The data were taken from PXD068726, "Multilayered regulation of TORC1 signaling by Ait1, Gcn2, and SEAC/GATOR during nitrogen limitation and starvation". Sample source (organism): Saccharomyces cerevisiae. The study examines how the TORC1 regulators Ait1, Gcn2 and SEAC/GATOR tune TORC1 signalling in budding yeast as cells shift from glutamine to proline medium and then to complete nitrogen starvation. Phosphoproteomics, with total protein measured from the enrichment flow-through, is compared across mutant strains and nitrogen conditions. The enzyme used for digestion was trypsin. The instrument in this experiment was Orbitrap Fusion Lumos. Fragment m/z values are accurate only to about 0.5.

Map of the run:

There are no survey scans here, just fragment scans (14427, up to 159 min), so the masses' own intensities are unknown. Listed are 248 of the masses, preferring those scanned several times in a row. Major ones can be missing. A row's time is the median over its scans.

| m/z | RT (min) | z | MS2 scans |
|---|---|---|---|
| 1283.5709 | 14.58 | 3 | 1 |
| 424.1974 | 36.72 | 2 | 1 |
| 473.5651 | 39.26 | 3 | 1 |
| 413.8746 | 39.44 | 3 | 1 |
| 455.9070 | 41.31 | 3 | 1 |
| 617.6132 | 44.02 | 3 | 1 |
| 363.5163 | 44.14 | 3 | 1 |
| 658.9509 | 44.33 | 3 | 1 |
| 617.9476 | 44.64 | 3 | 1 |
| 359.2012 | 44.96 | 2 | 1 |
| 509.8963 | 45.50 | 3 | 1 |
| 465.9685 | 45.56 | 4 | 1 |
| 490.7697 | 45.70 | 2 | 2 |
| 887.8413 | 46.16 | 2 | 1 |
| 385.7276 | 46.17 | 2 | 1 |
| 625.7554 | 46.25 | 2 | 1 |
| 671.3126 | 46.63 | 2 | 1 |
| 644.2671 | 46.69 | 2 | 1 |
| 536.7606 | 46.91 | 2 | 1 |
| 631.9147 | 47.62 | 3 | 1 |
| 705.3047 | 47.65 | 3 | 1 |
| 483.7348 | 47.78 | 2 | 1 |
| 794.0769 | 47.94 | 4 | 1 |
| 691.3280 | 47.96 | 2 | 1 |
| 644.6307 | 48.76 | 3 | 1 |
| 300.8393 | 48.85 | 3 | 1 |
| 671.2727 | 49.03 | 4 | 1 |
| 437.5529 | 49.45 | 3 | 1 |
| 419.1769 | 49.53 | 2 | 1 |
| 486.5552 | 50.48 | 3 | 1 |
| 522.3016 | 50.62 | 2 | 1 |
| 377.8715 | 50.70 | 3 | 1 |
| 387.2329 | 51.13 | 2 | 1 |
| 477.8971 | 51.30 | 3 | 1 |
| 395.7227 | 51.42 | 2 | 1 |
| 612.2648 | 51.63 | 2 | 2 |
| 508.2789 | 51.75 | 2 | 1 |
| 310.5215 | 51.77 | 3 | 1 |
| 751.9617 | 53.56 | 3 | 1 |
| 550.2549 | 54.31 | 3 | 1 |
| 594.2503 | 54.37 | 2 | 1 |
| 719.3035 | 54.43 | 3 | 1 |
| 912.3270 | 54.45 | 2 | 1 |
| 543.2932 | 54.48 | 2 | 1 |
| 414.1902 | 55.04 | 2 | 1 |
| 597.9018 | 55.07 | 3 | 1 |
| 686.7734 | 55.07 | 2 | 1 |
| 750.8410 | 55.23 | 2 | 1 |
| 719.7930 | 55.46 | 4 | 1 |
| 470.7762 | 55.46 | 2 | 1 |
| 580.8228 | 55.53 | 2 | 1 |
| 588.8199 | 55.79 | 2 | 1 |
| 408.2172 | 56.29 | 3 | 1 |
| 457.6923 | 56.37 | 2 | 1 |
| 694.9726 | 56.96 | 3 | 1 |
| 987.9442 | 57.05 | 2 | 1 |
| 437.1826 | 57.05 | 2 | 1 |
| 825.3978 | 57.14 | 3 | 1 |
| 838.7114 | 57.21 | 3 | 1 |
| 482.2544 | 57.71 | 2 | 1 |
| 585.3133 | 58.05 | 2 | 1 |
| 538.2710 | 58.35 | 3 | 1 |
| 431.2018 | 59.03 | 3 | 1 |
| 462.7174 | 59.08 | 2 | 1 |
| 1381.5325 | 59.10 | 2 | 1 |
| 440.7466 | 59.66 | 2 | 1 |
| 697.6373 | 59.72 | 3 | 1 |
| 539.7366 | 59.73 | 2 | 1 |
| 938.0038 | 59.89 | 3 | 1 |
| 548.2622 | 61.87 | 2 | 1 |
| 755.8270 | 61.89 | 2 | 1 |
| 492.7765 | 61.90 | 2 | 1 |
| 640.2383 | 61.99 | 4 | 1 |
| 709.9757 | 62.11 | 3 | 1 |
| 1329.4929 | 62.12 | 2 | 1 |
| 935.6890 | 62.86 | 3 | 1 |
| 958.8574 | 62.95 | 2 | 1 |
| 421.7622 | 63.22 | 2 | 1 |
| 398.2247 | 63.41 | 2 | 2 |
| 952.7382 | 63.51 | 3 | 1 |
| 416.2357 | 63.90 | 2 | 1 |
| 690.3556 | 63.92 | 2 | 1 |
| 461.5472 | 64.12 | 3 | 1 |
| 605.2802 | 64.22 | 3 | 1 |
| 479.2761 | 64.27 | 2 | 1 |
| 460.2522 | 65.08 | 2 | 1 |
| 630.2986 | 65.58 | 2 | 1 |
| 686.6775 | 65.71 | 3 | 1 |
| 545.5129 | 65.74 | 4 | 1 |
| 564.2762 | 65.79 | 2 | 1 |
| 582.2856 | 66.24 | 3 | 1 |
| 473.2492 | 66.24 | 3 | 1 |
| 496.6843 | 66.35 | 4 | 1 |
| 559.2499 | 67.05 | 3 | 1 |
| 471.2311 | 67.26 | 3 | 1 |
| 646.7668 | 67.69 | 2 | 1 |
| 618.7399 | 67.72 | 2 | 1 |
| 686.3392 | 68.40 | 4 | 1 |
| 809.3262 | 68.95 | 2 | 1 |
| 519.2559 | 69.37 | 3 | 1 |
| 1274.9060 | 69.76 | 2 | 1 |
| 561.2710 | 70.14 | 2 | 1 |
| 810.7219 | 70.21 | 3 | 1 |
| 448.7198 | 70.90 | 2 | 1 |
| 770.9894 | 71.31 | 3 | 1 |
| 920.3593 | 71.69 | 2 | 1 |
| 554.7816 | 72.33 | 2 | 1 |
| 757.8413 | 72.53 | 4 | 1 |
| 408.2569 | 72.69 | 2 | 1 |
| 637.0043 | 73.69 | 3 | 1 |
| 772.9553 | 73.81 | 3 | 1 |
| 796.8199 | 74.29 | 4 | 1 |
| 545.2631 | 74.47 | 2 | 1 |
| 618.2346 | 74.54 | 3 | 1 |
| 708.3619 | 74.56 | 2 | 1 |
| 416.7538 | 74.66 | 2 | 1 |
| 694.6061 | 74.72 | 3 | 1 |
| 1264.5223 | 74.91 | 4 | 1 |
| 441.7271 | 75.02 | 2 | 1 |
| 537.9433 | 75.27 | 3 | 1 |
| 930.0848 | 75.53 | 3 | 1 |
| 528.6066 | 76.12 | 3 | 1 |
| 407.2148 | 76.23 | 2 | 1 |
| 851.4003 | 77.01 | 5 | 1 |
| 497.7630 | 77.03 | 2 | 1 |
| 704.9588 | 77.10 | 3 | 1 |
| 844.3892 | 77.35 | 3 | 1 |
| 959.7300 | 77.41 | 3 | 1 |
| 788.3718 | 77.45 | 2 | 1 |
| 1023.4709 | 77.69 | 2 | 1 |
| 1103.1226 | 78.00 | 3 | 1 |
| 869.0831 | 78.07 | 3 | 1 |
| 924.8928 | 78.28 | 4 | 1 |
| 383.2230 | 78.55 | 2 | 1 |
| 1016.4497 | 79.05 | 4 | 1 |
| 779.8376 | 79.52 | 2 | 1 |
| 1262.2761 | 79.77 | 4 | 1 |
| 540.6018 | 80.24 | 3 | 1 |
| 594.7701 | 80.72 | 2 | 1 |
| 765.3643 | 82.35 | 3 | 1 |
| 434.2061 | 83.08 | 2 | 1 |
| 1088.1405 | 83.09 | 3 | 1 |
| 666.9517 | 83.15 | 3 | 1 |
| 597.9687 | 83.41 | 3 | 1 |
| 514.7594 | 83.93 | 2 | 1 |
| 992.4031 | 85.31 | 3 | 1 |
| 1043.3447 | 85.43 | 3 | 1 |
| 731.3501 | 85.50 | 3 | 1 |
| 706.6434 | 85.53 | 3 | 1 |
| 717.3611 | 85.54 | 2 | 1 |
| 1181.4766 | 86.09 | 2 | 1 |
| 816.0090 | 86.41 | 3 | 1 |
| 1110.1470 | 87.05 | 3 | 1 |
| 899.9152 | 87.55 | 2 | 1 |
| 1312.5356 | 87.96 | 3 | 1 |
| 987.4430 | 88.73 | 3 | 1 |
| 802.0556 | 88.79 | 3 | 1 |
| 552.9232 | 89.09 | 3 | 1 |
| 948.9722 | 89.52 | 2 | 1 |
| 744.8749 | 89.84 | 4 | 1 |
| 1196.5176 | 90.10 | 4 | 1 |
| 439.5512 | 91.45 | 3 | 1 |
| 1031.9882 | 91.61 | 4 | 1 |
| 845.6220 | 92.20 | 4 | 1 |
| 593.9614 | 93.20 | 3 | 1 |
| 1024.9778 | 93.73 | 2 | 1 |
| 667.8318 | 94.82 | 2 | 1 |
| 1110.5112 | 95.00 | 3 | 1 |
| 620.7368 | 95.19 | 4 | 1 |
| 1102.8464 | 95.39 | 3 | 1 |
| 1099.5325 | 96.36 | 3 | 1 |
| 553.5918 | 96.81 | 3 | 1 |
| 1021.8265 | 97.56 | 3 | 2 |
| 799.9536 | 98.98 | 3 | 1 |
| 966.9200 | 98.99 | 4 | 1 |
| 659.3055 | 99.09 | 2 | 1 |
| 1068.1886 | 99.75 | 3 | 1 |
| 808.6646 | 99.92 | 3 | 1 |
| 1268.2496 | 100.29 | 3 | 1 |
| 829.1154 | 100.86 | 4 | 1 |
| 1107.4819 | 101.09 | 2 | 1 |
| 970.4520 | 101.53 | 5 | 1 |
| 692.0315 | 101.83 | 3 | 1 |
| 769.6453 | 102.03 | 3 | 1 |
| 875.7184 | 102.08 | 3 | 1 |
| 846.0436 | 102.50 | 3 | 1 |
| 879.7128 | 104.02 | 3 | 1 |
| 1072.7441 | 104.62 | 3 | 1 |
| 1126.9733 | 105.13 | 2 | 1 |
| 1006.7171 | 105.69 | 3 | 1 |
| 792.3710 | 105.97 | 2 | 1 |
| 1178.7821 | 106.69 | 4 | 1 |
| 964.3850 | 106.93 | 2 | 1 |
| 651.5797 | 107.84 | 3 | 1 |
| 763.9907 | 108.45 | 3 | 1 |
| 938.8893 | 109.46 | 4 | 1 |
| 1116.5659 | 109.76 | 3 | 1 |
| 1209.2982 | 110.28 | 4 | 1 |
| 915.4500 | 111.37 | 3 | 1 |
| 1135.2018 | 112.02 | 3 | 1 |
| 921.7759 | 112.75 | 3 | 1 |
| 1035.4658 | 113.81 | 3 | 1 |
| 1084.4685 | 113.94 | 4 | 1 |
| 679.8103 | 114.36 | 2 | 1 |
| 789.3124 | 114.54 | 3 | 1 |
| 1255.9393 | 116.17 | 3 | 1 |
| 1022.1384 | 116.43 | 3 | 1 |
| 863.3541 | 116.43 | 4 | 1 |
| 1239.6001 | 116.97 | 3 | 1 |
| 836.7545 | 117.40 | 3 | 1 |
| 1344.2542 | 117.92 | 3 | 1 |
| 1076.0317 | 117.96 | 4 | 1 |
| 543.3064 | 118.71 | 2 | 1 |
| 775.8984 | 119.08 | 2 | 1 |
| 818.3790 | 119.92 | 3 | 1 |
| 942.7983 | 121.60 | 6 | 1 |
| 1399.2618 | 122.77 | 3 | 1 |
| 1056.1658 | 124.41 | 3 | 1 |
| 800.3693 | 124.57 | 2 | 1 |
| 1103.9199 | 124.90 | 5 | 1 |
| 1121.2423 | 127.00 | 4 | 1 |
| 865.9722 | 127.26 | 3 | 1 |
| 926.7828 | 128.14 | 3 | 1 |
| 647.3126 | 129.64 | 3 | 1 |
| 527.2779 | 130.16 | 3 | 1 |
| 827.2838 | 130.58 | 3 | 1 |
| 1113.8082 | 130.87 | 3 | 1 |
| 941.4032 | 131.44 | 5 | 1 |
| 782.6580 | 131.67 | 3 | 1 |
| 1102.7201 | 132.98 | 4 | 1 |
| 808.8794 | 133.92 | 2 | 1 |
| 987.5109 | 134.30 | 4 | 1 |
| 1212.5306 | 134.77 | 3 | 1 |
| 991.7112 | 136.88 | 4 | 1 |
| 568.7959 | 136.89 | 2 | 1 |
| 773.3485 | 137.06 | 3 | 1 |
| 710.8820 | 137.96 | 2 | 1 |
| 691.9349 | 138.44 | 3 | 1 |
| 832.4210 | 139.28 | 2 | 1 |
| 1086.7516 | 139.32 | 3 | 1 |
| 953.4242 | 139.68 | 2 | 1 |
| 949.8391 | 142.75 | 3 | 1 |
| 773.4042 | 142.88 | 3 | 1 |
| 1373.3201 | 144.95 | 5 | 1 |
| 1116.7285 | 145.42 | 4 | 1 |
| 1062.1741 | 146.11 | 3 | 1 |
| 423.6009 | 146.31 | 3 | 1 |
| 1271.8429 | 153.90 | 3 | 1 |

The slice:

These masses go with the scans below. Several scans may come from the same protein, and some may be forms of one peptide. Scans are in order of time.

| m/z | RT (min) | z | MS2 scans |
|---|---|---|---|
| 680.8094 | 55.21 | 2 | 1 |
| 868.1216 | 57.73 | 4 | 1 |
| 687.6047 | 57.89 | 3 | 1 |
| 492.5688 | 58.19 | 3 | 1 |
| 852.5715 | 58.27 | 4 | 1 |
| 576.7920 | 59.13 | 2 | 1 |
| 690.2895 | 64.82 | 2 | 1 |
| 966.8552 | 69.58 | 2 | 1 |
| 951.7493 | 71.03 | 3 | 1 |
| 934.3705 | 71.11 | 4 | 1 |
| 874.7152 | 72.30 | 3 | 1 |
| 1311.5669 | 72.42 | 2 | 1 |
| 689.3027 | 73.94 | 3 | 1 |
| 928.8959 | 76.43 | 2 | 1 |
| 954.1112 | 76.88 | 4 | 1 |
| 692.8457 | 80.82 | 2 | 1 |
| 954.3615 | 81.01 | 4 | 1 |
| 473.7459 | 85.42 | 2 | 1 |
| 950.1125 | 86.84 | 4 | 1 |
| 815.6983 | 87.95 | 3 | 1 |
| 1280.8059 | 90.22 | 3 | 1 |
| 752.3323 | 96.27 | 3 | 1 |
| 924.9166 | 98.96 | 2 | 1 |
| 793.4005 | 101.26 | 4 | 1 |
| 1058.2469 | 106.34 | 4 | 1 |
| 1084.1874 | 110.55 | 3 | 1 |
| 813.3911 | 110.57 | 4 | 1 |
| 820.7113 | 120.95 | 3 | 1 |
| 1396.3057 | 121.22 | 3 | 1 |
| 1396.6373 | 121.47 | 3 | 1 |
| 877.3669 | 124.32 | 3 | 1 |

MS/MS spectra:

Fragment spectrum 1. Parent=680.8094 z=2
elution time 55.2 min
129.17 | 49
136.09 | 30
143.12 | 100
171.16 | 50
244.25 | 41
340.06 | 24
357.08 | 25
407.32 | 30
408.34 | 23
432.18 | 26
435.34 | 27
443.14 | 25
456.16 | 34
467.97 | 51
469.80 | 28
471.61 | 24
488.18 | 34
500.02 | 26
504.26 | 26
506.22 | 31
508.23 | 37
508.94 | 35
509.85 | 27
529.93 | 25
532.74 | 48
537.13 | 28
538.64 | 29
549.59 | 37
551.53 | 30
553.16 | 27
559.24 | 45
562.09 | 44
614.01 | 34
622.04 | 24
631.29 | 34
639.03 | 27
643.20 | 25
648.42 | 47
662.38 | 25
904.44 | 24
Assignments: y4 488.18 | y5 +A 559.24 | b2 +AV 171.16 | y1-H2O 129.17 | y6-NH3 643.20 | y9-H3PO4 904.44 | b5-NH3 456.16 | a2 143.12 | a3 244.25
Best candidate: AVTSNEVTASSS(+79.97)K [55%]; else AVTSNEVTASS(+79.97)SK [20%]; else AVTSNEVTAS(+79.97)SSK [10%]
Same sequence; the site is what is uncertain.
Protein: Cell division control protein 25 (CDC25, P04821)

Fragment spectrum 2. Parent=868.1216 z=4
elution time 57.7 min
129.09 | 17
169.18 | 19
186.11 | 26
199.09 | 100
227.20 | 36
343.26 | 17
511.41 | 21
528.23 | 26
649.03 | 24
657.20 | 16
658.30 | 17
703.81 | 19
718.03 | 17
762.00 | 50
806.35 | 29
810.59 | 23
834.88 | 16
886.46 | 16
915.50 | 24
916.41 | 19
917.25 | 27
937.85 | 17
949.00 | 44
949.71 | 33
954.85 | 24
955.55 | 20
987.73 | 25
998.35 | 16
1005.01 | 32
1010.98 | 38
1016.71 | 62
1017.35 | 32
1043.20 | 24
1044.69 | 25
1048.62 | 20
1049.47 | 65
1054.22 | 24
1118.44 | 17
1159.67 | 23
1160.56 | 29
Assignments: y3 +PAR 343.26 | y5 +GK 528.23 | y6 +E 657.20 | y8 +EE 915.50 | y9 +E 1044.69 | y10 +D 1159.67 | b2 +LI 227.20 | y5-NH3 511.41 | y18-H3PO4^2 1054.22 | y24-H3PO4^3 949.71 | y27-H3PO4^3 1049.47 | b15-H3PO4^2 834.88 | b24-H3PO4^3 949.00 | a2 199.09 | b12-H3PO4^2 or y11^2 649.03 | b13^2 or y13^2 762.00 | b26^3 or b27-H3PO4^3 1043.20
Best candidate: LIGQNGEES(+79.97)EKEKEDT(+79.97)PEHDEEEEGKPAR [90%]
Protein: Transcription initiation factor TFIID subunit 2 (TAF2, P23255)

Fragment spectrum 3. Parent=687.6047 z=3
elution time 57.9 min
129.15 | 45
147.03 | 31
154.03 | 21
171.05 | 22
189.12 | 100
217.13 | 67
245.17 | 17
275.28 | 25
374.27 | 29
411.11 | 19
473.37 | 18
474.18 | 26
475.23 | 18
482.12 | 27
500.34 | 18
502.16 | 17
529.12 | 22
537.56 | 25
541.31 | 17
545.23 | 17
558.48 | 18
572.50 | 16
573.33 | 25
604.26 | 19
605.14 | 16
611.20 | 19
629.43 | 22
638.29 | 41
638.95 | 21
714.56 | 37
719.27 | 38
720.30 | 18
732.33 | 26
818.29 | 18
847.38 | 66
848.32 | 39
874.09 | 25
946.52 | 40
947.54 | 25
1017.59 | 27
Assignments: y1 +K 147.03 | y2 +K 275.28 | y3 +V 374.27 | y4^2 +D 245.17 | y6 +EN 732.33 | y7 +D 847.38 | y8 +V 946.52 | y9 +A 1017.59 | b2 +SE 217.13 | y1-H2O 129.15 | y16-H3PO4^2 874.09 | a2 189.12 | y9-H2O^2 or b5-H2O 500.34 | y7 isotope 848.32 | y8 isotope 947.54
Best candidate: SEGDEES(+79.97)DDAVDENDVKK [95%]
Protein: Protein STU1 (STU1, P38198)

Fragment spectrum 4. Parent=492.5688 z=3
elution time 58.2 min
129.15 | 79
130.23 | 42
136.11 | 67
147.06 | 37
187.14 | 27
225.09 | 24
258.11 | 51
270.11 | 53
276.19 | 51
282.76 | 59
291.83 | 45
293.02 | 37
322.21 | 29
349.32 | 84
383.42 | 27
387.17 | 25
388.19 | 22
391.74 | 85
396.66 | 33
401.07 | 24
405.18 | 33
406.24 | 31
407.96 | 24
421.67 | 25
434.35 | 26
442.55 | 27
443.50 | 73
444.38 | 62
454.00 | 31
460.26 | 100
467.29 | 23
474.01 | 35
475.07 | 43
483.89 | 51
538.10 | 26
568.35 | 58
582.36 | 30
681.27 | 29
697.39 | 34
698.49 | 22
Assignments: nothing assigned
Best candidate: unidentified

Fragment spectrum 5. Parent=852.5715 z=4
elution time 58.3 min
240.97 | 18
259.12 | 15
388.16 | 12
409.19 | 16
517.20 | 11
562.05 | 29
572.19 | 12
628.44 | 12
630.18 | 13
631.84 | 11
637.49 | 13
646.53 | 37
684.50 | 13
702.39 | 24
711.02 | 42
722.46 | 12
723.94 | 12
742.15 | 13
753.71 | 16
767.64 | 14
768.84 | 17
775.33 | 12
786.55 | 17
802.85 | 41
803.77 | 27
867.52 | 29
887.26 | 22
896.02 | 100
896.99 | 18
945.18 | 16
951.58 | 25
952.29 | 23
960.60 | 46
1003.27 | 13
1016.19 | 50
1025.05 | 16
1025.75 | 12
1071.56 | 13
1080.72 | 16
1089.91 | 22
Assignments: y6 775.33 | y6^2 388.16 | y8^2 +EE 517.20 | y10^2 +EE 646.53 | y11^2 +E 711.02 | b9 1003.27 | y4-NH3 572.19 | y14-H3PO4^2 867.52 | y15-H3PO4^2 896.02 | y16-H3PO4^2 960.60 | y17-H3PO4^2 1025.05 | y15^2 or b17-H3PO4^2 945.18
Best candidate: SKDAQDNDEEEEEGES(+79.97)DEEEEEGEEERR [90%]
Protein: Transcription initiation factor TFIID subunit 2 (TAF2, P23255)

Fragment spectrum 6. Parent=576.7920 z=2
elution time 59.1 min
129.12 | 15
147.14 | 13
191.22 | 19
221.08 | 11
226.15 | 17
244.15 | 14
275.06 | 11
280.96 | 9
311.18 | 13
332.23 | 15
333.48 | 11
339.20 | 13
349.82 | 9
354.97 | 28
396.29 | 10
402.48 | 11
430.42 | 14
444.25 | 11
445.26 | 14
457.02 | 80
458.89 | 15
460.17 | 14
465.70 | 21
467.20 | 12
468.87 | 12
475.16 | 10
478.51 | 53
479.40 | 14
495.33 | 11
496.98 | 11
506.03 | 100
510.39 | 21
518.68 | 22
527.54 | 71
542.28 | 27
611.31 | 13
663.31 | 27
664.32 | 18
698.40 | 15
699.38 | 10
Assignments: y1 +K 147.14 | y2 +K 275.06 | y3 +G 332.23 | y4 +L 445.26 | y5 +P 542.28 | b2 +EN 244.15 | b4 +IS 444.25 | y1-H2O 129.12 | y7-H3PO4 698.40 | b2-H2O 226.15 | b3-H2O 339.20 | y6-H3PO4 or b5 611.31 | prec-H3PO4^2 527.54
Best candidate: ENISS(+79.97)PLGKK [80%]; else ENIS(+79.97)SPLGKK [20%]
Same sequence; the site is what is uncertain.
Protein: Serine/threonine-protein phosphatase 4 regulatory subunit 2 (PSY4, P38193)

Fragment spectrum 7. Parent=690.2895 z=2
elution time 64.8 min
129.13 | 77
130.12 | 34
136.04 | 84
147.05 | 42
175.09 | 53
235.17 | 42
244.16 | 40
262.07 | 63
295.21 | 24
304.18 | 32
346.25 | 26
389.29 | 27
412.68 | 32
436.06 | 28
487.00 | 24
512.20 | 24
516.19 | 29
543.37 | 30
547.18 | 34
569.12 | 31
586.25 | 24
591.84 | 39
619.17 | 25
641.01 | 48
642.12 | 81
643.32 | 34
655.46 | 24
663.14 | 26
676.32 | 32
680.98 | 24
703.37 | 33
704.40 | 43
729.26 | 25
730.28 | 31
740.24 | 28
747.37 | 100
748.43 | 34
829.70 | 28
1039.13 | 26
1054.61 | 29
Assignments: y2 +SR 262.07 | b4 436.06 | y3-NH3 346.25 | y7-H3PO4 747.37 | b3-H2O 304.18 | a2 147.05 | y1 or b2 175.09 | prec-H3PO4^2 641.01 | y7-H3PO4 isotope 748.43
Best candidate: SSFNVS(+79.97)SNNTSR [30%]; else SSFNVSS(+79.97)NNTSR [30%]; else SSFNVSSNNT(+79.97)SR [15%]
Same sequence; the site is what is uncertain.
Protein: Transcriptional regulatory protein DOT6 (DOT6, P40059), if the peptide is right

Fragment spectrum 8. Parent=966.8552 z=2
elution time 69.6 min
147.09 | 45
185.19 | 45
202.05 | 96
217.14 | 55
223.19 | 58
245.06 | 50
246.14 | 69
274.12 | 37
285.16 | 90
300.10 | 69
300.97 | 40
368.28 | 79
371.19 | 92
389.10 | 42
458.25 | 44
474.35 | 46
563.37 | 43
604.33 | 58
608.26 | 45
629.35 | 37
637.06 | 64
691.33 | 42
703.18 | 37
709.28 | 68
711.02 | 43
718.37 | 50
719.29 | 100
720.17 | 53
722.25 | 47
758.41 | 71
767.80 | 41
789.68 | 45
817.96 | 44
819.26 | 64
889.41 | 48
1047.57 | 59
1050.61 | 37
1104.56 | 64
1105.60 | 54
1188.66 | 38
Compared with scan 3, the neutral mass is about 128.10 Da lighter. Recurring here: that scan's b2 and y1. Shifted by that mass: scan 3's y3 to 246.14 (y2 here), y6 to 604.33 (y5 here), y7 to 719.29 (y6 here), y9 to 889.41 (y8 here).
Assignments: y1 +K 147.09 | y2 +V 246.14 | y5 +END 604.33 | y6 +D 719.29 | y8 +AV 889.41 | b2 +SE 217.14 | b3 +G 274.12 | b4 +D 389.10 | y6 isotope 720.17
Best candidate: SEGDEES(+79.97)DDAVDENDVK [98%]
Protein: Protein STU1 (STU1, P38198)

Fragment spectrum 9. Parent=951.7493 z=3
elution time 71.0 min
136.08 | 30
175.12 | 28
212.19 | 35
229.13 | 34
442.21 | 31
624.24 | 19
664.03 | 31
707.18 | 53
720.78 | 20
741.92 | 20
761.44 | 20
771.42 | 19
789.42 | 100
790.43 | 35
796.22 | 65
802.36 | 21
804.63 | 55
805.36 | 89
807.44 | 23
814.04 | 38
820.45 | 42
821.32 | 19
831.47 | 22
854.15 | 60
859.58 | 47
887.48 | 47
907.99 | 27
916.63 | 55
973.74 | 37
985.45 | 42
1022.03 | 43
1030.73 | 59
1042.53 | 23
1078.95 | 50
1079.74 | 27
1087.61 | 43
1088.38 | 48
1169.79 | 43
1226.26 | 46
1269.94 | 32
Assignments: y1 +R 175.12 | y9 985.45 | y10 +G 1042.53 | y13^2 +GGR(+14.02) 664.03 | y14^2 +N 720.78 | y15^2 +Y 802.36 | y17^2 +GG 859.58 | y18^2 +N 916.63 | y19^2 +N 973.74 | y20^2 +N 1030.73 | y21^2 +N 1087.61 | y24^2 +SNY 1269.94 | b2 +NN 229.13 | b13^2 707.18 | y23^2 or b24^2 1226.26 | imm(Y) 136.08
Best candidate: NNSSNYNNNNGGYNGGR(+14.02)GGGSFFSNNR [85%]
Protein: ATP-dependent RNA helicase DED1 (DED1, P06634)

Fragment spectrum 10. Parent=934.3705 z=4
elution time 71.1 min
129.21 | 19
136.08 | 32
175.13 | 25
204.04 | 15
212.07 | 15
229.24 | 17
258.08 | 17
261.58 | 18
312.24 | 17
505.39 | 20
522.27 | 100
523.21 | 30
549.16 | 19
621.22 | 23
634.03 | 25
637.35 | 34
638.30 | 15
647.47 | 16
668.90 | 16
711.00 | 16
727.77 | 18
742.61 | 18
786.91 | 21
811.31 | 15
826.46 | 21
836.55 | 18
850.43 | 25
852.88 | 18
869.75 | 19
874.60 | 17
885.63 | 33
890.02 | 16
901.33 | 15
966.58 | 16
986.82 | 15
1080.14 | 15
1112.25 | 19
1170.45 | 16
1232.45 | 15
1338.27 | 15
Assignments: y1 +R 175.13 | y2 +H 312.24 | y4 +PL 522.27 | y4^2 261.58 | y5 +D 637.35 | y7 +NV 850.43 | b6 549.16 | b21^3 727.77 | y17-H2O^2 966.58 | a3 204.04 | y4 isotope 523.21 | y5 isotope 638.30
Best candidate: SGSTTDDDKGSDKEDVM(+15.99)GDGS(+79.97)NDDDEDNVDPLHR at M+1 [15%]; else SGSTTDDDKGS(+79.97)DKEDVM(+15.99)GDGSNDDDEDNVDPLHR at M+1 [15%]; else SGS(+79.97)TTDDDKGSDKEDVM(+15.99)GDGSNDDDEDNVDPLHR at M+1 [10%]; else S(+79.97)GSTTDDDKGSDKEDVM(+15.99)GDGSNDDDEDNVDPLHR at M+1 [5%]
Same sequence; the site is what is uncertain.
Protein: Transcriptional regulatory protein DOT6 (DOT6, P40059), if the peptide is right

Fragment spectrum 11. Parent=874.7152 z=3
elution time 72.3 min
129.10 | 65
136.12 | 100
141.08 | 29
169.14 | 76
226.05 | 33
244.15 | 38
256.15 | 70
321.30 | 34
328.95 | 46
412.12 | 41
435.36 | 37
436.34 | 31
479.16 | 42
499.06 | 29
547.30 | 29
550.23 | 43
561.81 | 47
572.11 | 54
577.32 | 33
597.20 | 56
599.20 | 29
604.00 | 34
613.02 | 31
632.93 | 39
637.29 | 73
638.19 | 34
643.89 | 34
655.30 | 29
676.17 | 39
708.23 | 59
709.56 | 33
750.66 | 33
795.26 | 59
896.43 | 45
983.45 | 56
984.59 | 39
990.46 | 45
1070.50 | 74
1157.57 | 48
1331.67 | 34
Assignments: y3 +SSK 321.30 | y5 +SA 479.16 | y6 +A 550.23 | y7 +S 637.29 | y8 +A 708.23 | y9 +S 795.26 | y10 +T 896.43 | y11 +S 983.45 | y12 +S 1070.50 | y13 +S 1157.57 | y15 +SS 1331.67 | y17^2 +PA 750.66 | b2 +NE 244.15 | b5 +AQE 572.11 | y1-H2O 129.10 | b2-H2O 226.05 | y7 isotope 638.19 | y11 isotope 984.59
Best candidate: NEAQESS(+79.97)PSLPASSSSSTSASASASSK [65%]; else NEAQESSPS(+79.97)LPASSSSSTSASASASSK [20%]; else NEAQES(+79.97)SPSLPASSSSSTSASASASSK [10%]
Same sequence; the site is what is uncertain.
Protein: Transcriptional regulatory protein DOT6 (DOT6, P40059)

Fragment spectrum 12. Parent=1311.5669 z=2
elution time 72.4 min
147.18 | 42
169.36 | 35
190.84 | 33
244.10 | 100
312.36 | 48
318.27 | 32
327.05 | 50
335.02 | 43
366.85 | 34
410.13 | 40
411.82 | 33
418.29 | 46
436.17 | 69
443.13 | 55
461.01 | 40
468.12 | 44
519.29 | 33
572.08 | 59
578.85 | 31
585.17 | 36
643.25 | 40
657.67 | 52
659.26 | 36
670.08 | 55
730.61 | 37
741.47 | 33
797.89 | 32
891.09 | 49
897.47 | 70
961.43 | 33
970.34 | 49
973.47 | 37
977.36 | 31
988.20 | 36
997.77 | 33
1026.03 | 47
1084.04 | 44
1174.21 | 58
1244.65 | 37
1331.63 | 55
Assignments: y1 +K 147.18 | y22^2 1026.03 | b2 +NE 244.10 | b4 +AQ 443.13 | b5 +E 572.08 | b6 +S 659.26
Best candidate: NEAQESSPSLPASSSSSTSASASASS(+79.97)K [30%]; else NEAQESSPSLPASSSSSTSASASAS(+79.97)SK [25%]; else NEAQESSPSLPASSSSSTSASAS(+79.97)ASSK [15%]; else NEAQESS(+79.97)PSLPASSSSSTSASASASSK [10%]
Same sequence; the site is what is uncertain.
Protein: Transcriptional regulatory protein DOT6 (DOT6, P40059), if the peptide is right

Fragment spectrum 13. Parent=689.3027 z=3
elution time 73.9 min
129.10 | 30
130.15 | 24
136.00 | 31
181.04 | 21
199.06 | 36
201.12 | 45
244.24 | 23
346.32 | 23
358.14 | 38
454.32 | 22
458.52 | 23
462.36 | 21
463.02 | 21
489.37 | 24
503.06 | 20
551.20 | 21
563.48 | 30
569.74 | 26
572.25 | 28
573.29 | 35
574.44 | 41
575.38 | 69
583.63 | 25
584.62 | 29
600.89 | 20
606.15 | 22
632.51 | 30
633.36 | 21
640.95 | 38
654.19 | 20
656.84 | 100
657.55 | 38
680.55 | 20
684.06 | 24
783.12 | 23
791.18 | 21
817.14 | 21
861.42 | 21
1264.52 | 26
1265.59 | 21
Assignments: y4 462.36 | y5 +I 575.38 | y11 1264.52 | b3 +ESE 346.32 | y1-H2O 129.10 | y2-H2O 244.24 | b2-H2O 199.06 | b10-H2O^2 572.25 | b5 or y15^3 574.44 | y11 isotope 1265.59
Best candidate: ESEPMEVDEDDSKIEADK [90%]
Protein: Heat shock protein STI1 (STI1, P15705)

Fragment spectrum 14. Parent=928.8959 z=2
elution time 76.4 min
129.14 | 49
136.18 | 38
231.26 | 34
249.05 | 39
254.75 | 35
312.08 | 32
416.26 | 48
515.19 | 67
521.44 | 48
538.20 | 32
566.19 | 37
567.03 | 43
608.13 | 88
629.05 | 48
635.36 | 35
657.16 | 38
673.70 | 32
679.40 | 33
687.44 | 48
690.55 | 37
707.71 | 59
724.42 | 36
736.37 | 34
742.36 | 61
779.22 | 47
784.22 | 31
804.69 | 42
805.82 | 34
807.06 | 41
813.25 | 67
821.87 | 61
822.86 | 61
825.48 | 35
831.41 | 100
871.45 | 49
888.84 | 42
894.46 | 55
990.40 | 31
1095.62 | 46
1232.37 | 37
Assignments: y4 416.26 | y5 +V 515.19 | y6 +N 629.05 | y7 +L 742.36 | b5 566.19 | y8-H3PO4 825.48 | b6-H3PO4 635.36
Best candidate: NSLNHS(+79.97)NST(+79.97)LNVGPSR [45%]; else NSLNHS(+79.97)NS(+79.97)TLNVGPSR [40%]; else NSLNHSNS(+79.97)T(+79.97)LNVGPSR [15%]
Same sequence; the site is what is uncertain.
Protein: Protein transport protein SEC9 (SEC9, P40357)

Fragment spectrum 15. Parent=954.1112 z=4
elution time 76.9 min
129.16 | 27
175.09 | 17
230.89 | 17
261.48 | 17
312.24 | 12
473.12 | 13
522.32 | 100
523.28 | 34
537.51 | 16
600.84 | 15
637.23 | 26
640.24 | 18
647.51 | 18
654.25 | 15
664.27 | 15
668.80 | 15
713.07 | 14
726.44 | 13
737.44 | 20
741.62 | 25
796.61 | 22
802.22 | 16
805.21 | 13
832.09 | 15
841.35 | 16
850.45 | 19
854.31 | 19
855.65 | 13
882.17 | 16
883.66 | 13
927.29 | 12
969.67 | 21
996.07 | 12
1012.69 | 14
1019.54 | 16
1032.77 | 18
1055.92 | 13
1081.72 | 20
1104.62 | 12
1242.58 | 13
Assignments: y1 +R 175.09 | y2 +H 312.24 | y4 +PL 522.32 | y5 +D 637.23 | y7 +NV 850.45 | y26^3 1012.69 | b7 664.27 | y4 isotope 523.28
Best candidate: SGSTTDDDKGS(+79.97)DKEDVM(+15.99)GDGS(+79.97)NDDDEDNVDPLHR [10%]; else S(+79.97)GS(+79.97)TTDDDKGSDKEDVM(+15.99)GDGSNDDDEDNVDPLHR [10%]; else SGS(+79.97)TTDDDKGSDKEDVM(+15.99)GDGS(+79.97)NDDDEDNVDPLHR [5%]; else SGS(+79.97)TT(+79.97)DDDKGSDKEDVM(+15.99)GDGSNDDDEDNVDPLHR [5%]
Same sequence; the site is what is uncertain.
Protein: Transcriptional regulatory protein DOT6 (DOT6, P40059), if the peptide is right

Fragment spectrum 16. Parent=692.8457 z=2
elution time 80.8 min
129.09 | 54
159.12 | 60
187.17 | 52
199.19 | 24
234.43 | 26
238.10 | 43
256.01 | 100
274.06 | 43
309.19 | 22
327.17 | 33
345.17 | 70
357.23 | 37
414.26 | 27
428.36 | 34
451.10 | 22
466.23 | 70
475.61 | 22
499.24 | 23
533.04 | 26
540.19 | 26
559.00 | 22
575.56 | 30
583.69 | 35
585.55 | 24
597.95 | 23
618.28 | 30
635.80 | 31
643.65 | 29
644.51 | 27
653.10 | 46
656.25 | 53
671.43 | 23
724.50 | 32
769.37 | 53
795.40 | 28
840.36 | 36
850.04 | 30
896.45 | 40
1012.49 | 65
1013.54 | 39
Assignments: y3 +PTK 345.17 | y6 +GSS(+79.97) 656.25 | y7 +I 769.37 | y8 +A 840.36 | y10 +TA 1012.49 | b2 +VS 187.17 | b3 +S 274.06 | y1-H2O 129.09 | y4-H3PO4 414.26 | y7-H3PO4 671.43 | a2 159.12
Best candidate: VSSVTAAIGSS(+79.97)PTK [90%]; else VSSVTAAIGS(+79.97)SPTK [5%]
Same sequence; the site is what is uncertain.
Protein: Cell division control protein 15 (CDC15, P27636)

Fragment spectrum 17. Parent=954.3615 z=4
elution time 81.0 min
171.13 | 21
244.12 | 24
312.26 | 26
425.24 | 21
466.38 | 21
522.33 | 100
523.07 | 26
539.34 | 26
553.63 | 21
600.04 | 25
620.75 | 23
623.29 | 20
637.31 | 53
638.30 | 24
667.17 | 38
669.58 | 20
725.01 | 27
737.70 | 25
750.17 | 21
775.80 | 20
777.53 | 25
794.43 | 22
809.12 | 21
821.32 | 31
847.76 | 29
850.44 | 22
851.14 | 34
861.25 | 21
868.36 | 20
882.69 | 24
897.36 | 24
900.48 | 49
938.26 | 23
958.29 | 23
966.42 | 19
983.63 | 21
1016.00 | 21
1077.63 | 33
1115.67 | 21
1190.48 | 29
Assignments: y2 +HR 312.26 | y3 +L 425.24 | y4 +P 522.33 | y5 +D 637.31 | y7 +NV 850.44 | y13^2 777.53 | y14^2 +S 821.32 | y5 isotope 638.30
Best candidate: S(+79.97)GSTTDDDKGS(+79.97)DKEDVM(+15.99)GDGSNDDDEDNVDPLHR at M+1 [10%]; else SGS(+79.97)TTDDDKGS(+79.97)DKEDVM(+15.99)GDGSNDDDEDNVDPLHR at M+1 [10%]; else SGS(+79.97)TTDDDKGSDKEDVM(+15.99)GDGS(+79.97)NDDDEDNVDPLHR at M+1 [5%]; else S(+79.97)GSTTDDDKGSDKEDVM(+15.99)GDGS(+79.97)NDDDEDNVDPLHR at M+1 [5%]
Same sequence; the site is what is uncertain.
Protein: Transcriptional regulatory protein DOT6 (DOT6, P40059), if the peptide is right

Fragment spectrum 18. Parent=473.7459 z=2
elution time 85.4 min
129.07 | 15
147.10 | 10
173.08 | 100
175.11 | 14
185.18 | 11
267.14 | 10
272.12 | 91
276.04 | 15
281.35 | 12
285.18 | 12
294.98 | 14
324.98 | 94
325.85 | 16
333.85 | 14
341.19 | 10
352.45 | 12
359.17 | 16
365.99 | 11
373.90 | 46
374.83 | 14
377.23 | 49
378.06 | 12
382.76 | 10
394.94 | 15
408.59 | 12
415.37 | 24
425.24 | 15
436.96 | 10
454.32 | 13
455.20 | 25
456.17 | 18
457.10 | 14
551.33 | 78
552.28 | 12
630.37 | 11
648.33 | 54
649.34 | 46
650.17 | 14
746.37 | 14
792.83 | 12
Assignments: y1 +R 175.11 | y2 +P 272.12 | y4 +IS(+79.97) 552.28 | y5 +P 649.34 | y6 +P 746.37 | y6^2 373.90 | y3-H3PO4 341.19 | y4-H3PO4 454.32 | y5-H3PO4 551.33 | y6-H3PO4 648.33 | b4-H2O 377.23 | a2 173.08 | y6-H3PO4^2 or y5^2 324.98 | b4-H2O isotope 378.06 | y5 isotope 650.17
Best candidate: SIPPIS(+79.97)PR [90%]
Protein: Nutrient and stress factor 1 (USV1, Q12132)

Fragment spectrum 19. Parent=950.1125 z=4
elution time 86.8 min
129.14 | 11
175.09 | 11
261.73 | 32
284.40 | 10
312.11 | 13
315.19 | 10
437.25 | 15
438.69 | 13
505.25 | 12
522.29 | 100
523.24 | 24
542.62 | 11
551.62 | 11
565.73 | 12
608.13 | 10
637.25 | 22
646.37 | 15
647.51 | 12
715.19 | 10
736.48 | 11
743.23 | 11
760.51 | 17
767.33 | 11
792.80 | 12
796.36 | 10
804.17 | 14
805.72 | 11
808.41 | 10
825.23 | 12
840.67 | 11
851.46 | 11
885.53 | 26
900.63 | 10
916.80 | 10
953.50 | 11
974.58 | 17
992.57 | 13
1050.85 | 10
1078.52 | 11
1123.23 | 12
Assignments: y1 +R 175.09 | y2 +H 312.11 | y4 +PL 522.29 | y4^2 261.73 | y5 +D 637.25 | y6 +V 736.48 | y22^3 851.46 | b18^2 953.50 | y4-NH3 505.25 | b4-H3PO4 or b6^2 315.19 | b21^2 or y30-H2O^3 1123.23 | y4 isotope 523.24
Best candidate: S(+79.97)GSTTDDDKGSDKEDVMGDGS(+79.97)NDDDEDNVDPLHR [15%]; else SGSTTDDDKGS(+79.97)DKEDVMGDGS(+79.97)NDDDEDNVDPLHR [15%]; else SGS(+79.97)TTDDDKGSDKEDVMGDGS(+79.97)NDDDEDNVDPLHR [10%]; else SGSTT(+79.97)DDDKGSDKEDVMGDGS(+79.97)NDDDEDNVDPLHR [10%]
Same sequence; the site is what is uncertain.
Protein: Transcriptional regulatory protein DOT6 (DOT6, P40059), if the peptide is right

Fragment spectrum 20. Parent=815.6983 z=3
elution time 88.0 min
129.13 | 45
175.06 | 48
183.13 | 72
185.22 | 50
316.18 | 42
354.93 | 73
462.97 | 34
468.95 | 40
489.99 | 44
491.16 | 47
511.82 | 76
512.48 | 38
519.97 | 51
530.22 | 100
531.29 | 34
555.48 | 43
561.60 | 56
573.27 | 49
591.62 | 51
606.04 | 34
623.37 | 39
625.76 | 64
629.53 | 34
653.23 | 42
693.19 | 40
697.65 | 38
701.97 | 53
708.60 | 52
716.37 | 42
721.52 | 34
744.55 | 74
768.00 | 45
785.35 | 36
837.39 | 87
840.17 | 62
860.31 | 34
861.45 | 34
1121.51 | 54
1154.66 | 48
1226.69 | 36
Assignments: y1 +R 175.06 | y4 +QST 491.16 | y5 +D 606.04 | y6 +S 693.19 | y8 +SG 837.39 | b7 840.17 | b10 +PIA 1121.51 | b5-H3PO4 530.22 | b10-H3PO4^2 512.48 | y22^2 or y11 1154.66 | b5-H3PO4 isotope 531.29
Best candidate: HPEPS(+79.97)PDPIAVADTTSGSDQSTR [99%]
Protein: Copper transport protein CTR1 (CTR1, P49573)

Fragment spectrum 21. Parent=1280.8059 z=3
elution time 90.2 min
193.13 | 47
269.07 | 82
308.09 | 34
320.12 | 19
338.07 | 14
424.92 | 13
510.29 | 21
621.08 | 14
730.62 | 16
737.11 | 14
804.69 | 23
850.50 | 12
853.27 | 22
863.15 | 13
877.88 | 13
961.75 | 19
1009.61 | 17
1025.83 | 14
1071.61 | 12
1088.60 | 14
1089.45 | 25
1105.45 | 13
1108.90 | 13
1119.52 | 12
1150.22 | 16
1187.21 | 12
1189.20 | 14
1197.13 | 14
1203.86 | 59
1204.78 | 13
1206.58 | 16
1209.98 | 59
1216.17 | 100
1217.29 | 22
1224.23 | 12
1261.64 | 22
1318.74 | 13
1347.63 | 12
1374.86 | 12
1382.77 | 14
Assignments: y9 1088.60 | y19^2 1203.86 | y21^2 +DD 1318.74 | b2 +HM 269.07 | b6 737.11 | b29^3 1189.20 | b3-H3PO4 338.07 | b6-H3PO4^2 320.12 | b10-H2O 1187.21
Best candidate: HMS(+79.97)GDEDES(+79.97)GDDREEEEEEEEEEEGRLDLEK [90%]
Protein: rRNA-processing protein EBP2 (EBP2, P36049)

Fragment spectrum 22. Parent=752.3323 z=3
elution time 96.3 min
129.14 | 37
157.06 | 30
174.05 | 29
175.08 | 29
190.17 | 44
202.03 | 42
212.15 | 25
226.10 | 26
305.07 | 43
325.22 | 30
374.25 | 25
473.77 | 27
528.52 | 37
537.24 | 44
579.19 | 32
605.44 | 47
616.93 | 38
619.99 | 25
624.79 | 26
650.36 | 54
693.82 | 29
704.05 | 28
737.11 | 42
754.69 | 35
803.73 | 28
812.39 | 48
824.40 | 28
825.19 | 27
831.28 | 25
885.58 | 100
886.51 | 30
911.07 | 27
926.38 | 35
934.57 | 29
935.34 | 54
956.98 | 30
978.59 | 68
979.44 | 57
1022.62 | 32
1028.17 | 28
Assignments: y1 +R 175.08 | y3 +AQ 374.25 | y4 +Y 537.24 | y5 +L 650.36 | y7 +SS 824.40 | y15^2 934.57 | b2 +NS 202.03 | b8 935.34 | y1-H2O 157.06 | y15-H3PO4^2 885.58 | y17-H3PO4^2 978.59 | a2 174.05 | b14^2 or y13^2 803.73
Best candidate: NSSVFDREVS(+79.97)DDSSLYAQR [80%]; else NSSVFDREVSDDS(+79.97)SLYAQR [15%]
Same sequence; the site is what is uncertain.
Protein: Putative transcriptional regulatory protein YJL206C (YJL206C, P39529)

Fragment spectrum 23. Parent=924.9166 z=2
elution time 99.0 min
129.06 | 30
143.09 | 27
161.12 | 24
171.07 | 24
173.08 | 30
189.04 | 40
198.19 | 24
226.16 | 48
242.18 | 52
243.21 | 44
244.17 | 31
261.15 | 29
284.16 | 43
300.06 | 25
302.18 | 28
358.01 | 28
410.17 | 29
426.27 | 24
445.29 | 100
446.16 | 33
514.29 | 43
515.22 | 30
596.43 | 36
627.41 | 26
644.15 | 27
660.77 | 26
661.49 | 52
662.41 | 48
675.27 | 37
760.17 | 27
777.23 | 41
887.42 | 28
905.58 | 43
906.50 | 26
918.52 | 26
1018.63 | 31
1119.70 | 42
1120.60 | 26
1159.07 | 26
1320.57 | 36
Assignments: y2 +NK 261.15 | y4 +PS 445.29 | b2 +TS 189.04 | b3 +I 302.18 | y1-H2O 129.06 | y5-H3PO4 514.29 | y8-H3PO4 905.58 | y9-H3PO4 1018.63 | y10-H3PO4 1119.70 | y12-H3PO4 1320.57 | y12-H3PO4^2 660.77 | b2-H2O 171.07 | b3-H2O 284.16 | a2 161.12 | y4 isotope 446.16 | y8-H3PO4 isotope 906.50 | y10-H3PO4 isotope 1120.60
Best candidate: TSIQNSTLEDFS(+79.97)PSNK at M+1 [98%]
Protein: Cell division control protein 25 (CDC25, P04821)

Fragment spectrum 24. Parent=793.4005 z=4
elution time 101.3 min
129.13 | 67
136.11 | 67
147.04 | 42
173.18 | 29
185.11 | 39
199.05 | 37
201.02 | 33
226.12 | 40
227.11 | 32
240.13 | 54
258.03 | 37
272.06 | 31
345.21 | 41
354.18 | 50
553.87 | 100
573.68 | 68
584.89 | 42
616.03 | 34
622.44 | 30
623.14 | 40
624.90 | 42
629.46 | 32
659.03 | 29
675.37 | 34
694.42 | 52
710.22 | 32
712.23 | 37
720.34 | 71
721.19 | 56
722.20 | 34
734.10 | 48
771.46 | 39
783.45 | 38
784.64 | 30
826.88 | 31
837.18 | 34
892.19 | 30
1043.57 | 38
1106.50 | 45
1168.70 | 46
Assignments: y1 +K 147.04 | y7 783.45 | y11 1168.70 | y14^2 +PSS 720.34 | b10^2 622.44 | a1 or y1-H2O 129.13 | b10-H3PO4^2 or b9^2 573.68 | imm(Y) 136.11
Best candidate: RSS(+79.97)FAYPQQVAITTTPSSPNSSHVLLSSK [30%]; else RS(+79.97)SFAYPQQVAITTTPSSPNSSHVLLSSK [25%]; else RSSFAY(+79.97)PQQVAITTTPSSPNSSHVLLSSK [15%]; else RSSFAYPQQVAITTT(+79.97)PSSPNSSHVLLSSK [10%]
Same sequence; the site is what is uncertain.
Protein: Transcriptional regulatory protein DOT6 (DOT6, P40059), if the peptide is right

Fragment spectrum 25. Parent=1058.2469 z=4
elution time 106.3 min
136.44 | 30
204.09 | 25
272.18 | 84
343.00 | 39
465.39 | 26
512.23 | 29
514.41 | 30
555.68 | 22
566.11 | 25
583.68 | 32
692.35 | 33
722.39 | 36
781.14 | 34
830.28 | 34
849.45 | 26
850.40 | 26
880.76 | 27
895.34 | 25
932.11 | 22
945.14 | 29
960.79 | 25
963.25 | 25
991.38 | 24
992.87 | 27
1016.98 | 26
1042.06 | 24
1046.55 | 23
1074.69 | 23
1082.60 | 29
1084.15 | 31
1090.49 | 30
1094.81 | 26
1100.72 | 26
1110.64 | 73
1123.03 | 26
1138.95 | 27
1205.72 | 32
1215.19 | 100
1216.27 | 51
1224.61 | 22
Assignments: y2 +PR 272.18 | y9 1100.72 | y21^2 1215.19 | b3 +SVR 343.00 | b10 1110.64 | b10^2 555.68 | b19^2 1074.69 | y4-H2O 512.23 | y9-H2O or a10 1082.60
Best candidate: SVRQPQSQQAPMTYTPSFIASDEAARNS(+79.97)EVDLNEEPR at M+1 [15%]; else SVRQPQSQQAPMTYTPSFIAS(+79.97)DEAARNSEVDLNEEPR at M+1 [15%]; else SVRQPQSQQAPMTYT(+79.97)PSFIASDEAARNSEVDLNEEPR at M+1 [10%]; else SVRQPQSQQAPMTYTPS(+79.97)FIASDEAARNSEVDLNEEPR at M+1 [5%]
Same sequence; the site is what is uncertain.
Protein: Protein transport protein SEC9 (SEC9, P40357), if the peptide is right

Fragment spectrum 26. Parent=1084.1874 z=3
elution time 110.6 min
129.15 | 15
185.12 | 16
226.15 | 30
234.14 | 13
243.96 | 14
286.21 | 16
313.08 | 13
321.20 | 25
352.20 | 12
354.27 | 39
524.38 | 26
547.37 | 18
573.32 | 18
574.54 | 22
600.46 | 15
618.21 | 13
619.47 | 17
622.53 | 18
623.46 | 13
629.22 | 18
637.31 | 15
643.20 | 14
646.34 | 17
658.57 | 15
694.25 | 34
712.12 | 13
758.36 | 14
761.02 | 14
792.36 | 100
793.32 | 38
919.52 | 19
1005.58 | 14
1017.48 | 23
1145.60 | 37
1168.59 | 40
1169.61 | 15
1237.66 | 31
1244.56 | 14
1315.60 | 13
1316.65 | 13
Assignments: y2 +SK 234.14 | y3 +S 321.20 | y5 +LL 547.37 | y6 +V 646.34 | y11 1168.59 | b5 629.22 | b6 +Y 792.36 | b8 +PQ 1017.48 | b9 +Q 1145.60 | b9^2 573.32 | b10 +V 1244.56 | b11 +A 1315.60 | b11^2 658.57 | y12-H3PO4 1237.66 | y12-H3PO4^2 619.47 | b2-H3PO4 226.15 | b3-H3PO4 313.08 | b6-H3PO4 694.25 | b9-H3PO4^2 524.38 | a1 or y1-H2O 129.15 | b8-H3PO4 or y18-H3PO4^2 919.52 | b6 isotope 793.32 | y11 isotope 1169.61 | b11 isotope 1316.65
Best candidate: RS(+79.97)SFAYPQQVAITTTPSS(+79.97)PNSSHVLLSSK [45%]; else RSS(+79.97)FAYPQQVAITTTPSS(+79.97)PNSSHVLLSSK [35%]
Same sequence; the site is what is uncertain.
Protein: Transcriptional regulatory protein DOT6 (DOT6, P40059), if the peptide is right

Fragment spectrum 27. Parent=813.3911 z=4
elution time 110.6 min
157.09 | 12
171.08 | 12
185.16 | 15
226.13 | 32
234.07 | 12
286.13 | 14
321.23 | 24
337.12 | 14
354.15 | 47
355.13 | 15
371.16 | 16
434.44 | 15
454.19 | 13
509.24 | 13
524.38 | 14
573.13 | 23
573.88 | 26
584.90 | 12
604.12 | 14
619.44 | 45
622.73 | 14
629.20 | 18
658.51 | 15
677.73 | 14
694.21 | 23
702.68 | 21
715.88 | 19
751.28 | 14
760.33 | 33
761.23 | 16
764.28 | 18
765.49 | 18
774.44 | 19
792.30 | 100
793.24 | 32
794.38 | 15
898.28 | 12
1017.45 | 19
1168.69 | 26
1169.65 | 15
Assignments: y2 +SK 234.07 | y3 +S 321.23 | y4 +L 434.44 | y11 1168.69 | y11^2 584.90 | y14^2 +PSS(+79.97) 760.33 | b5 629.20 | b6 +Y 792.30 | b8 +PQ 1017.45 | b8^2 509.24 | b10^2 +QV 622.73 | b11^2 +A 658.51 | y12-H3PO4^2 619.44 | b2-H3PO4 226.13 | b3-H3PO4^2 157.09 | b9-H3PO4^2 524.38 | b6 isotope 793.24 | y11 isotope 1169.65
Best candidate: RS(+79.97)SFAYPQQVAITTTPSS(+79.97)PNSSHVLLSSK [50%]; else RSS(+79.97)FAYPQQVAITTTPSS(+79.97)PNSSHVLLSSK [30%]
Same sequence; the site is what is uncertain.
Protein: Transcriptional regulatory protein DOT6 (DOT6, P40059)

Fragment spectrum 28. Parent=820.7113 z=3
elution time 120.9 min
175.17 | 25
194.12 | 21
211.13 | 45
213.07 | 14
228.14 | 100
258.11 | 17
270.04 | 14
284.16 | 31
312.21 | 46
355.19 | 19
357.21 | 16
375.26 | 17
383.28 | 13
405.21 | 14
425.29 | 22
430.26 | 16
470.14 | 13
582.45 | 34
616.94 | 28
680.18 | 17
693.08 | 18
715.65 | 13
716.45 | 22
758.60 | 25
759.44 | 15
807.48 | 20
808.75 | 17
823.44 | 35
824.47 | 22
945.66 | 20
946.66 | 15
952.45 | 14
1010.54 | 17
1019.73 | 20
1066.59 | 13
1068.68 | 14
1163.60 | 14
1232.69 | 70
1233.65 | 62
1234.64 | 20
Assignments: y1 +R 175.17 | y2 +H 312.21 | y3 +I 425.29 | y3^2 213.07 | y7 823.44 | y8 +E 952.45 | y9 +N 1066.59 | y12^2 +TPS(+79.97) 716.45 | b2 +VQ 228.14 | b3 +F 375.26 | y11-H3PO4 1232.69 | y11-H3PO4^2 616.94 | y14-H3PO4^2 807.48 | b2-NH3 211.13 | b3-H2O 357.21 | y7 isotope 824.47
Best candidate: VQFSTSVLS(+79.97)TPS(+79.97)NEGNNLIHR [20%]; else VQFSTSVLST(+79.97)PS(+79.97)NEGNNLIHR [20%]; else VQFSTSVLS(+79.97)T(+79.97)PSNEGNNLIHR [15%]; else VQFSTS(+79.97)VLSTPS(+79.97)NEGNNLIHR [10%]
Same sequence; the site is what is uncertain.
Protein: S-methylmethionine permease 1 (MMP1, Q12372), if the peptide is right

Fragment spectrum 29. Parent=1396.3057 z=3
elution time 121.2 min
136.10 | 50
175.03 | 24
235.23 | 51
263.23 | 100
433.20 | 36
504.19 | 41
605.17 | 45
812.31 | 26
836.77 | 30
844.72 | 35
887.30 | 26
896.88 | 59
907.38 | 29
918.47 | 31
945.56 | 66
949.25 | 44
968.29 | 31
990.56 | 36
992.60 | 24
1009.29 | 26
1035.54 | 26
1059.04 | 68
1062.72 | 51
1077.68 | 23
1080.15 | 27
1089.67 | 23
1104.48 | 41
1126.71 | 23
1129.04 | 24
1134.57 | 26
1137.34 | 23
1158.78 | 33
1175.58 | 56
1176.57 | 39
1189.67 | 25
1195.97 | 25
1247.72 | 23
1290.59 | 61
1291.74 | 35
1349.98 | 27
Assignments: y1 +R 175.03 | y4 +GSN 433.20 | y5 +A 504.19 | y6 +T 605.17 | y10 990.56 | y11 +N 1104.48 | y12 +A 1175.58 | y13 +D 1290.59 | b2 +VY 263.23 | a2 235.23 | imm(Y) 136.10 | y12 isotope 1176.57 | y13 isotope 1291.74
Best candidate: VYAPPGYEQYARPQDELEDLNAS(+79.97)PLDANANEATAGSNR [50%]; else VYAPPGY(+79.97)EQYARPQDELEDLNASPLDANANEATAGSNR [5%]
Same sequence; the site is what is uncertain.
Protein: Protein transport protein SEC9 (SEC9, P40357), if the peptide is right

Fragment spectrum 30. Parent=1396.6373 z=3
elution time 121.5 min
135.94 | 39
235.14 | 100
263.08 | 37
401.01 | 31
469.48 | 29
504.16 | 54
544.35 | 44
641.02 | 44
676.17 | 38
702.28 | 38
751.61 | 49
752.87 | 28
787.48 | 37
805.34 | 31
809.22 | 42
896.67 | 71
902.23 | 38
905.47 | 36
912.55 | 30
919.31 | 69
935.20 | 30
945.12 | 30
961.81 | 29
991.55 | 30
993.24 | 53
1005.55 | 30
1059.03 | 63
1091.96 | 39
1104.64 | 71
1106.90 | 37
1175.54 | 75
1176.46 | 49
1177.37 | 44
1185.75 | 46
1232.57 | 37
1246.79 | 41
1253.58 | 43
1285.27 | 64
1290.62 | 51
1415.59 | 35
Assignments: y5 504.16 | y7 +AT 676.17 | y8 +E 805.34 | y9 +N 919.31 | y11 +NA 1104.64 | y12 +A 1175.54 | y13 +D 1290.62 | y14^2 +L 702.28 | y35^3 1285.27 | b2 +VY 263.08 | b9 1005.55 | a2 235.14 | imm(Y) 135.94 | y12 isotope 1176.46
Best candidate: VYAPPGYEQYARPQDELEDLNAS(+79.97)PLDANANEATAGSNR at M+1 [85%]
Protein: Protein transport protein SEC9 (SEC9, P40357)

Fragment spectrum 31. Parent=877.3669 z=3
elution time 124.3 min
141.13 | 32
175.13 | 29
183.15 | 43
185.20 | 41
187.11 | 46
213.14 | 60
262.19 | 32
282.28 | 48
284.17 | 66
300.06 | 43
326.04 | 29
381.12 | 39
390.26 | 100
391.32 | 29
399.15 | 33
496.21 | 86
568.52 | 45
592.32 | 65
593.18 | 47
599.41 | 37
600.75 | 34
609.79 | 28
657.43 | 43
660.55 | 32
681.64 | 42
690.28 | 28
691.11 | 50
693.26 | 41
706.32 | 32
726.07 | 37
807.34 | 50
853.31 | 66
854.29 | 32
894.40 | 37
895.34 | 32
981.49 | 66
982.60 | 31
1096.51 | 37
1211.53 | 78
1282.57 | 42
Assignments: y1 +R 175.13 | y2 +S 262.19 | y4 +AG 390.26 | y6 +SD 592.32 | y7 +T 693.26 | y8 +N 807.34 | y9 +S 894.40 | y10 +S 981.49 | y11 +D 1096.51 | y12 +D 1211.53 | y13 +A 1282.57 | y14^2 +P 690.28 | b3-H3PO4 284.17 | b5-H3PO4 496.21 | b7-H3PO4 706.32 | a2 187.11 | y4 isotope 391.32 | y10 isotope 982.60
Best candidate: DVS(+79.97)PDPIFSPDPADDSSNTSDAGSR at M+1 [65%]; else DVSPDPIFS(+79.97)PDPADDSSNTSDAGSR at M+1 [30%]
Same sequence; the site is what is uncertain.
Protein: Transcriptional regulatory protein DOT6 (DOT6, P40059)

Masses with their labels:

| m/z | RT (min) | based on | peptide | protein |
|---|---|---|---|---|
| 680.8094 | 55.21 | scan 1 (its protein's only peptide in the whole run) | AVTSNEVTASSS(+79.97)K (site uncertain) | CDC25 (rests on one peptide) |
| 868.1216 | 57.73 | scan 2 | LIGQNGEES(+79.97)EKEKEDT(+79.97)PEHDEEEEGKPAR | TAF2 |
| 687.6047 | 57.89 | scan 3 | SEGDEES(+79.97)DDAVDENDVKK | STU1 |
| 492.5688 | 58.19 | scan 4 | unknown | - |
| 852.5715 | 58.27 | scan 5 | SKDAQDNDEEEEEGES(+79.97)DEEEEEGEEERR | TAF2 |
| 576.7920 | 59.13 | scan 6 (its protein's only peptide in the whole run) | ENISS(+79.97)PLGKK (site uncertain) | PSY4 (rests on one peptide) |
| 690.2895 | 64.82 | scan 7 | SSFNVS(+79.97)SNNTSR (only a guess) | DOT6, if the peptide is right |
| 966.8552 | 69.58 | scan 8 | SEGDEES(+79.97)DDAVDENDVK | STU1 |
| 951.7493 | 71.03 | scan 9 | NNSSNYNNNNGGYNGGR(+14.02)GGGSFFSNNR | DED1 |
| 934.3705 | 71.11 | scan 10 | SGSTTDDDKGSDKEDVM(+15.99)GDGS(+79.97)NDDDEDNVDPLHR at M+1 (only a guess) | DOT6, if the peptide is right |
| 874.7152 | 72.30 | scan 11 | NEAQESS(+79.97)PSLPASSSSSTSASASASSK (site uncertain) | DOT6 |
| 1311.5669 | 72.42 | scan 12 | NEAQESSPSLPASSSSSTSASASASS(+79.97)K (only a guess) | DOT6, if the peptide is right |
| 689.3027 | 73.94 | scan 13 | ESEPMEVDEDDSKIEADK | STI1 |
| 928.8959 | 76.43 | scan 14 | NSLNHS(+79.97)NST(+79.97)LNVGPSR (site uncertain) | SEC9 |
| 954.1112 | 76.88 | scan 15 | SGSTTDDDKGS(+79.97)DKEDVM(+15.99)GDGS(+79.97)NDDDEDNVDPLHR (only a guess) | DOT6, if the peptide is right |
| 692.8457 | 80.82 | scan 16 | VSSVTAAIGSS(+79.97)PTK (site uncertain) | CDC15 |
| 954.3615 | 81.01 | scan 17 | S(+79.97)GSTTDDDKGS(+79.97)DKEDVM(+15.99)GDGSNDDDEDNVDPLHR at M+1 (only a guess) | DOT6, if the peptide is right |
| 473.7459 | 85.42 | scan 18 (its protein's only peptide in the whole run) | SIPPIS(+79.97)PR | USV1 (rests on one peptide) |
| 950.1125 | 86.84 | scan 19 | S(+79.97)GSTTDDDKGSDKEDVMGDGS(+79.97)NDDDEDNVDPLHR (only a guess) | DOT6, if the peptide is right |
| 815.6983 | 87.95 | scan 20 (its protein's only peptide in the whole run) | HPEPS(+79.97)PDPIAVADTTSGSDQSTR | CTR1 (rests on one peptide) |
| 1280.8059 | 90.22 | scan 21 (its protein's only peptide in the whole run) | HMS(+79.97)GDEDES(+79.97)GDDREEEEEEEEEEEGRLDLEK | EBP2 (rests on one peptide) |
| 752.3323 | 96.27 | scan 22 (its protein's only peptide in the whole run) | NSSVFDREVS(+79.97)DDSSLYAQR (site uncertain) | YJL206C (rests on one peptide) |
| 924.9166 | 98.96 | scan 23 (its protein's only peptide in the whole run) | TSIQNSTLEDFS(+79.97)PSNK at M+1 | CDC25 (rests on one peptide) |
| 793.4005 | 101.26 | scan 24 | RSS(+79.97)FAYPQQVAITTTPSSPNSSHVLLSSK (only a guess) | DOT6, if the peptide is right |
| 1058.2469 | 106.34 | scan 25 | SVRQPQSQQAPMTYTPSFIASDEAARNS(+79.97)EVDLNEEPR at M+1 (only a guess) | SEC9, if the peptide is right |
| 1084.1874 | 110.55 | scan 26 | RS(+79.97)SFAYPQQVAITTTPSS(+79.97)PNSSHVLLSSK (only a guess) | DOT6, if the peptide is right |
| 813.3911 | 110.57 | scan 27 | RS(+79.97)SFAYPQQVAITTTPSS(+79.97)PNSSHVLLSSK (site uncertain) | DOT6 |
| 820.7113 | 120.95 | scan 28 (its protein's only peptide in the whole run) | VQFSTSVLS(+79.97)TPS(+79.97)NEGNNLIHR (only a guess) | MMP1, if the peptide is right (rests on one peptide) |
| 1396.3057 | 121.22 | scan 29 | VYAPPGYEQYARPQDELEDLNAS(+79.97)PLDANANEATAGSNR (uncertain) | SEC9, if the peptide is right |
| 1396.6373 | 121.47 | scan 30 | VYAPPGYEQYARPQDELEDLNAS(+79.97)PLDANANEATAGSNR at M+1 | SEC9 |
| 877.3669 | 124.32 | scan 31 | DVS(+79.97)PDPIFSPDPADDSSNTSDAGSR at M+1 (site uncertain) | DOT6 |

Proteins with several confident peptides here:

- Scans 1 and 23: 2 peptides of Cell division control protein 25 (CDC25, P04821). These scans cover residues 638-653 and 731-743 of its 1589 residues.
- Scans 2 and 5: 2 peptides of Transcription initiation factor TFIID subunit 2 (TAF2, P23255). These scans cover residues 253-281 and 303-330 of its 1407 residues.
- Scans 3 and 8: 2 peptides of Protein STU1 (STU1, P38198). These scans cover residues 1012-1029 of its 1513 residues.
- Scans 11, 27 and 31: 3 peptides of Transcriptional regulatory protein DOT6 (DOT6, P40059). These scans cover residues 40-66, 280-308 and 561-585 of its 670 residues. Scans 7, 10, 12, 15, 17, 19, 24 and 26 may belong here too.
- Scans 14 and 30: 2 peptides of Protein transport protein SEC9 (SEC9, P40357). These scans cover residues 57-94 and 185-200 of its 651 residues. Scans 25 and 29 may belong here too.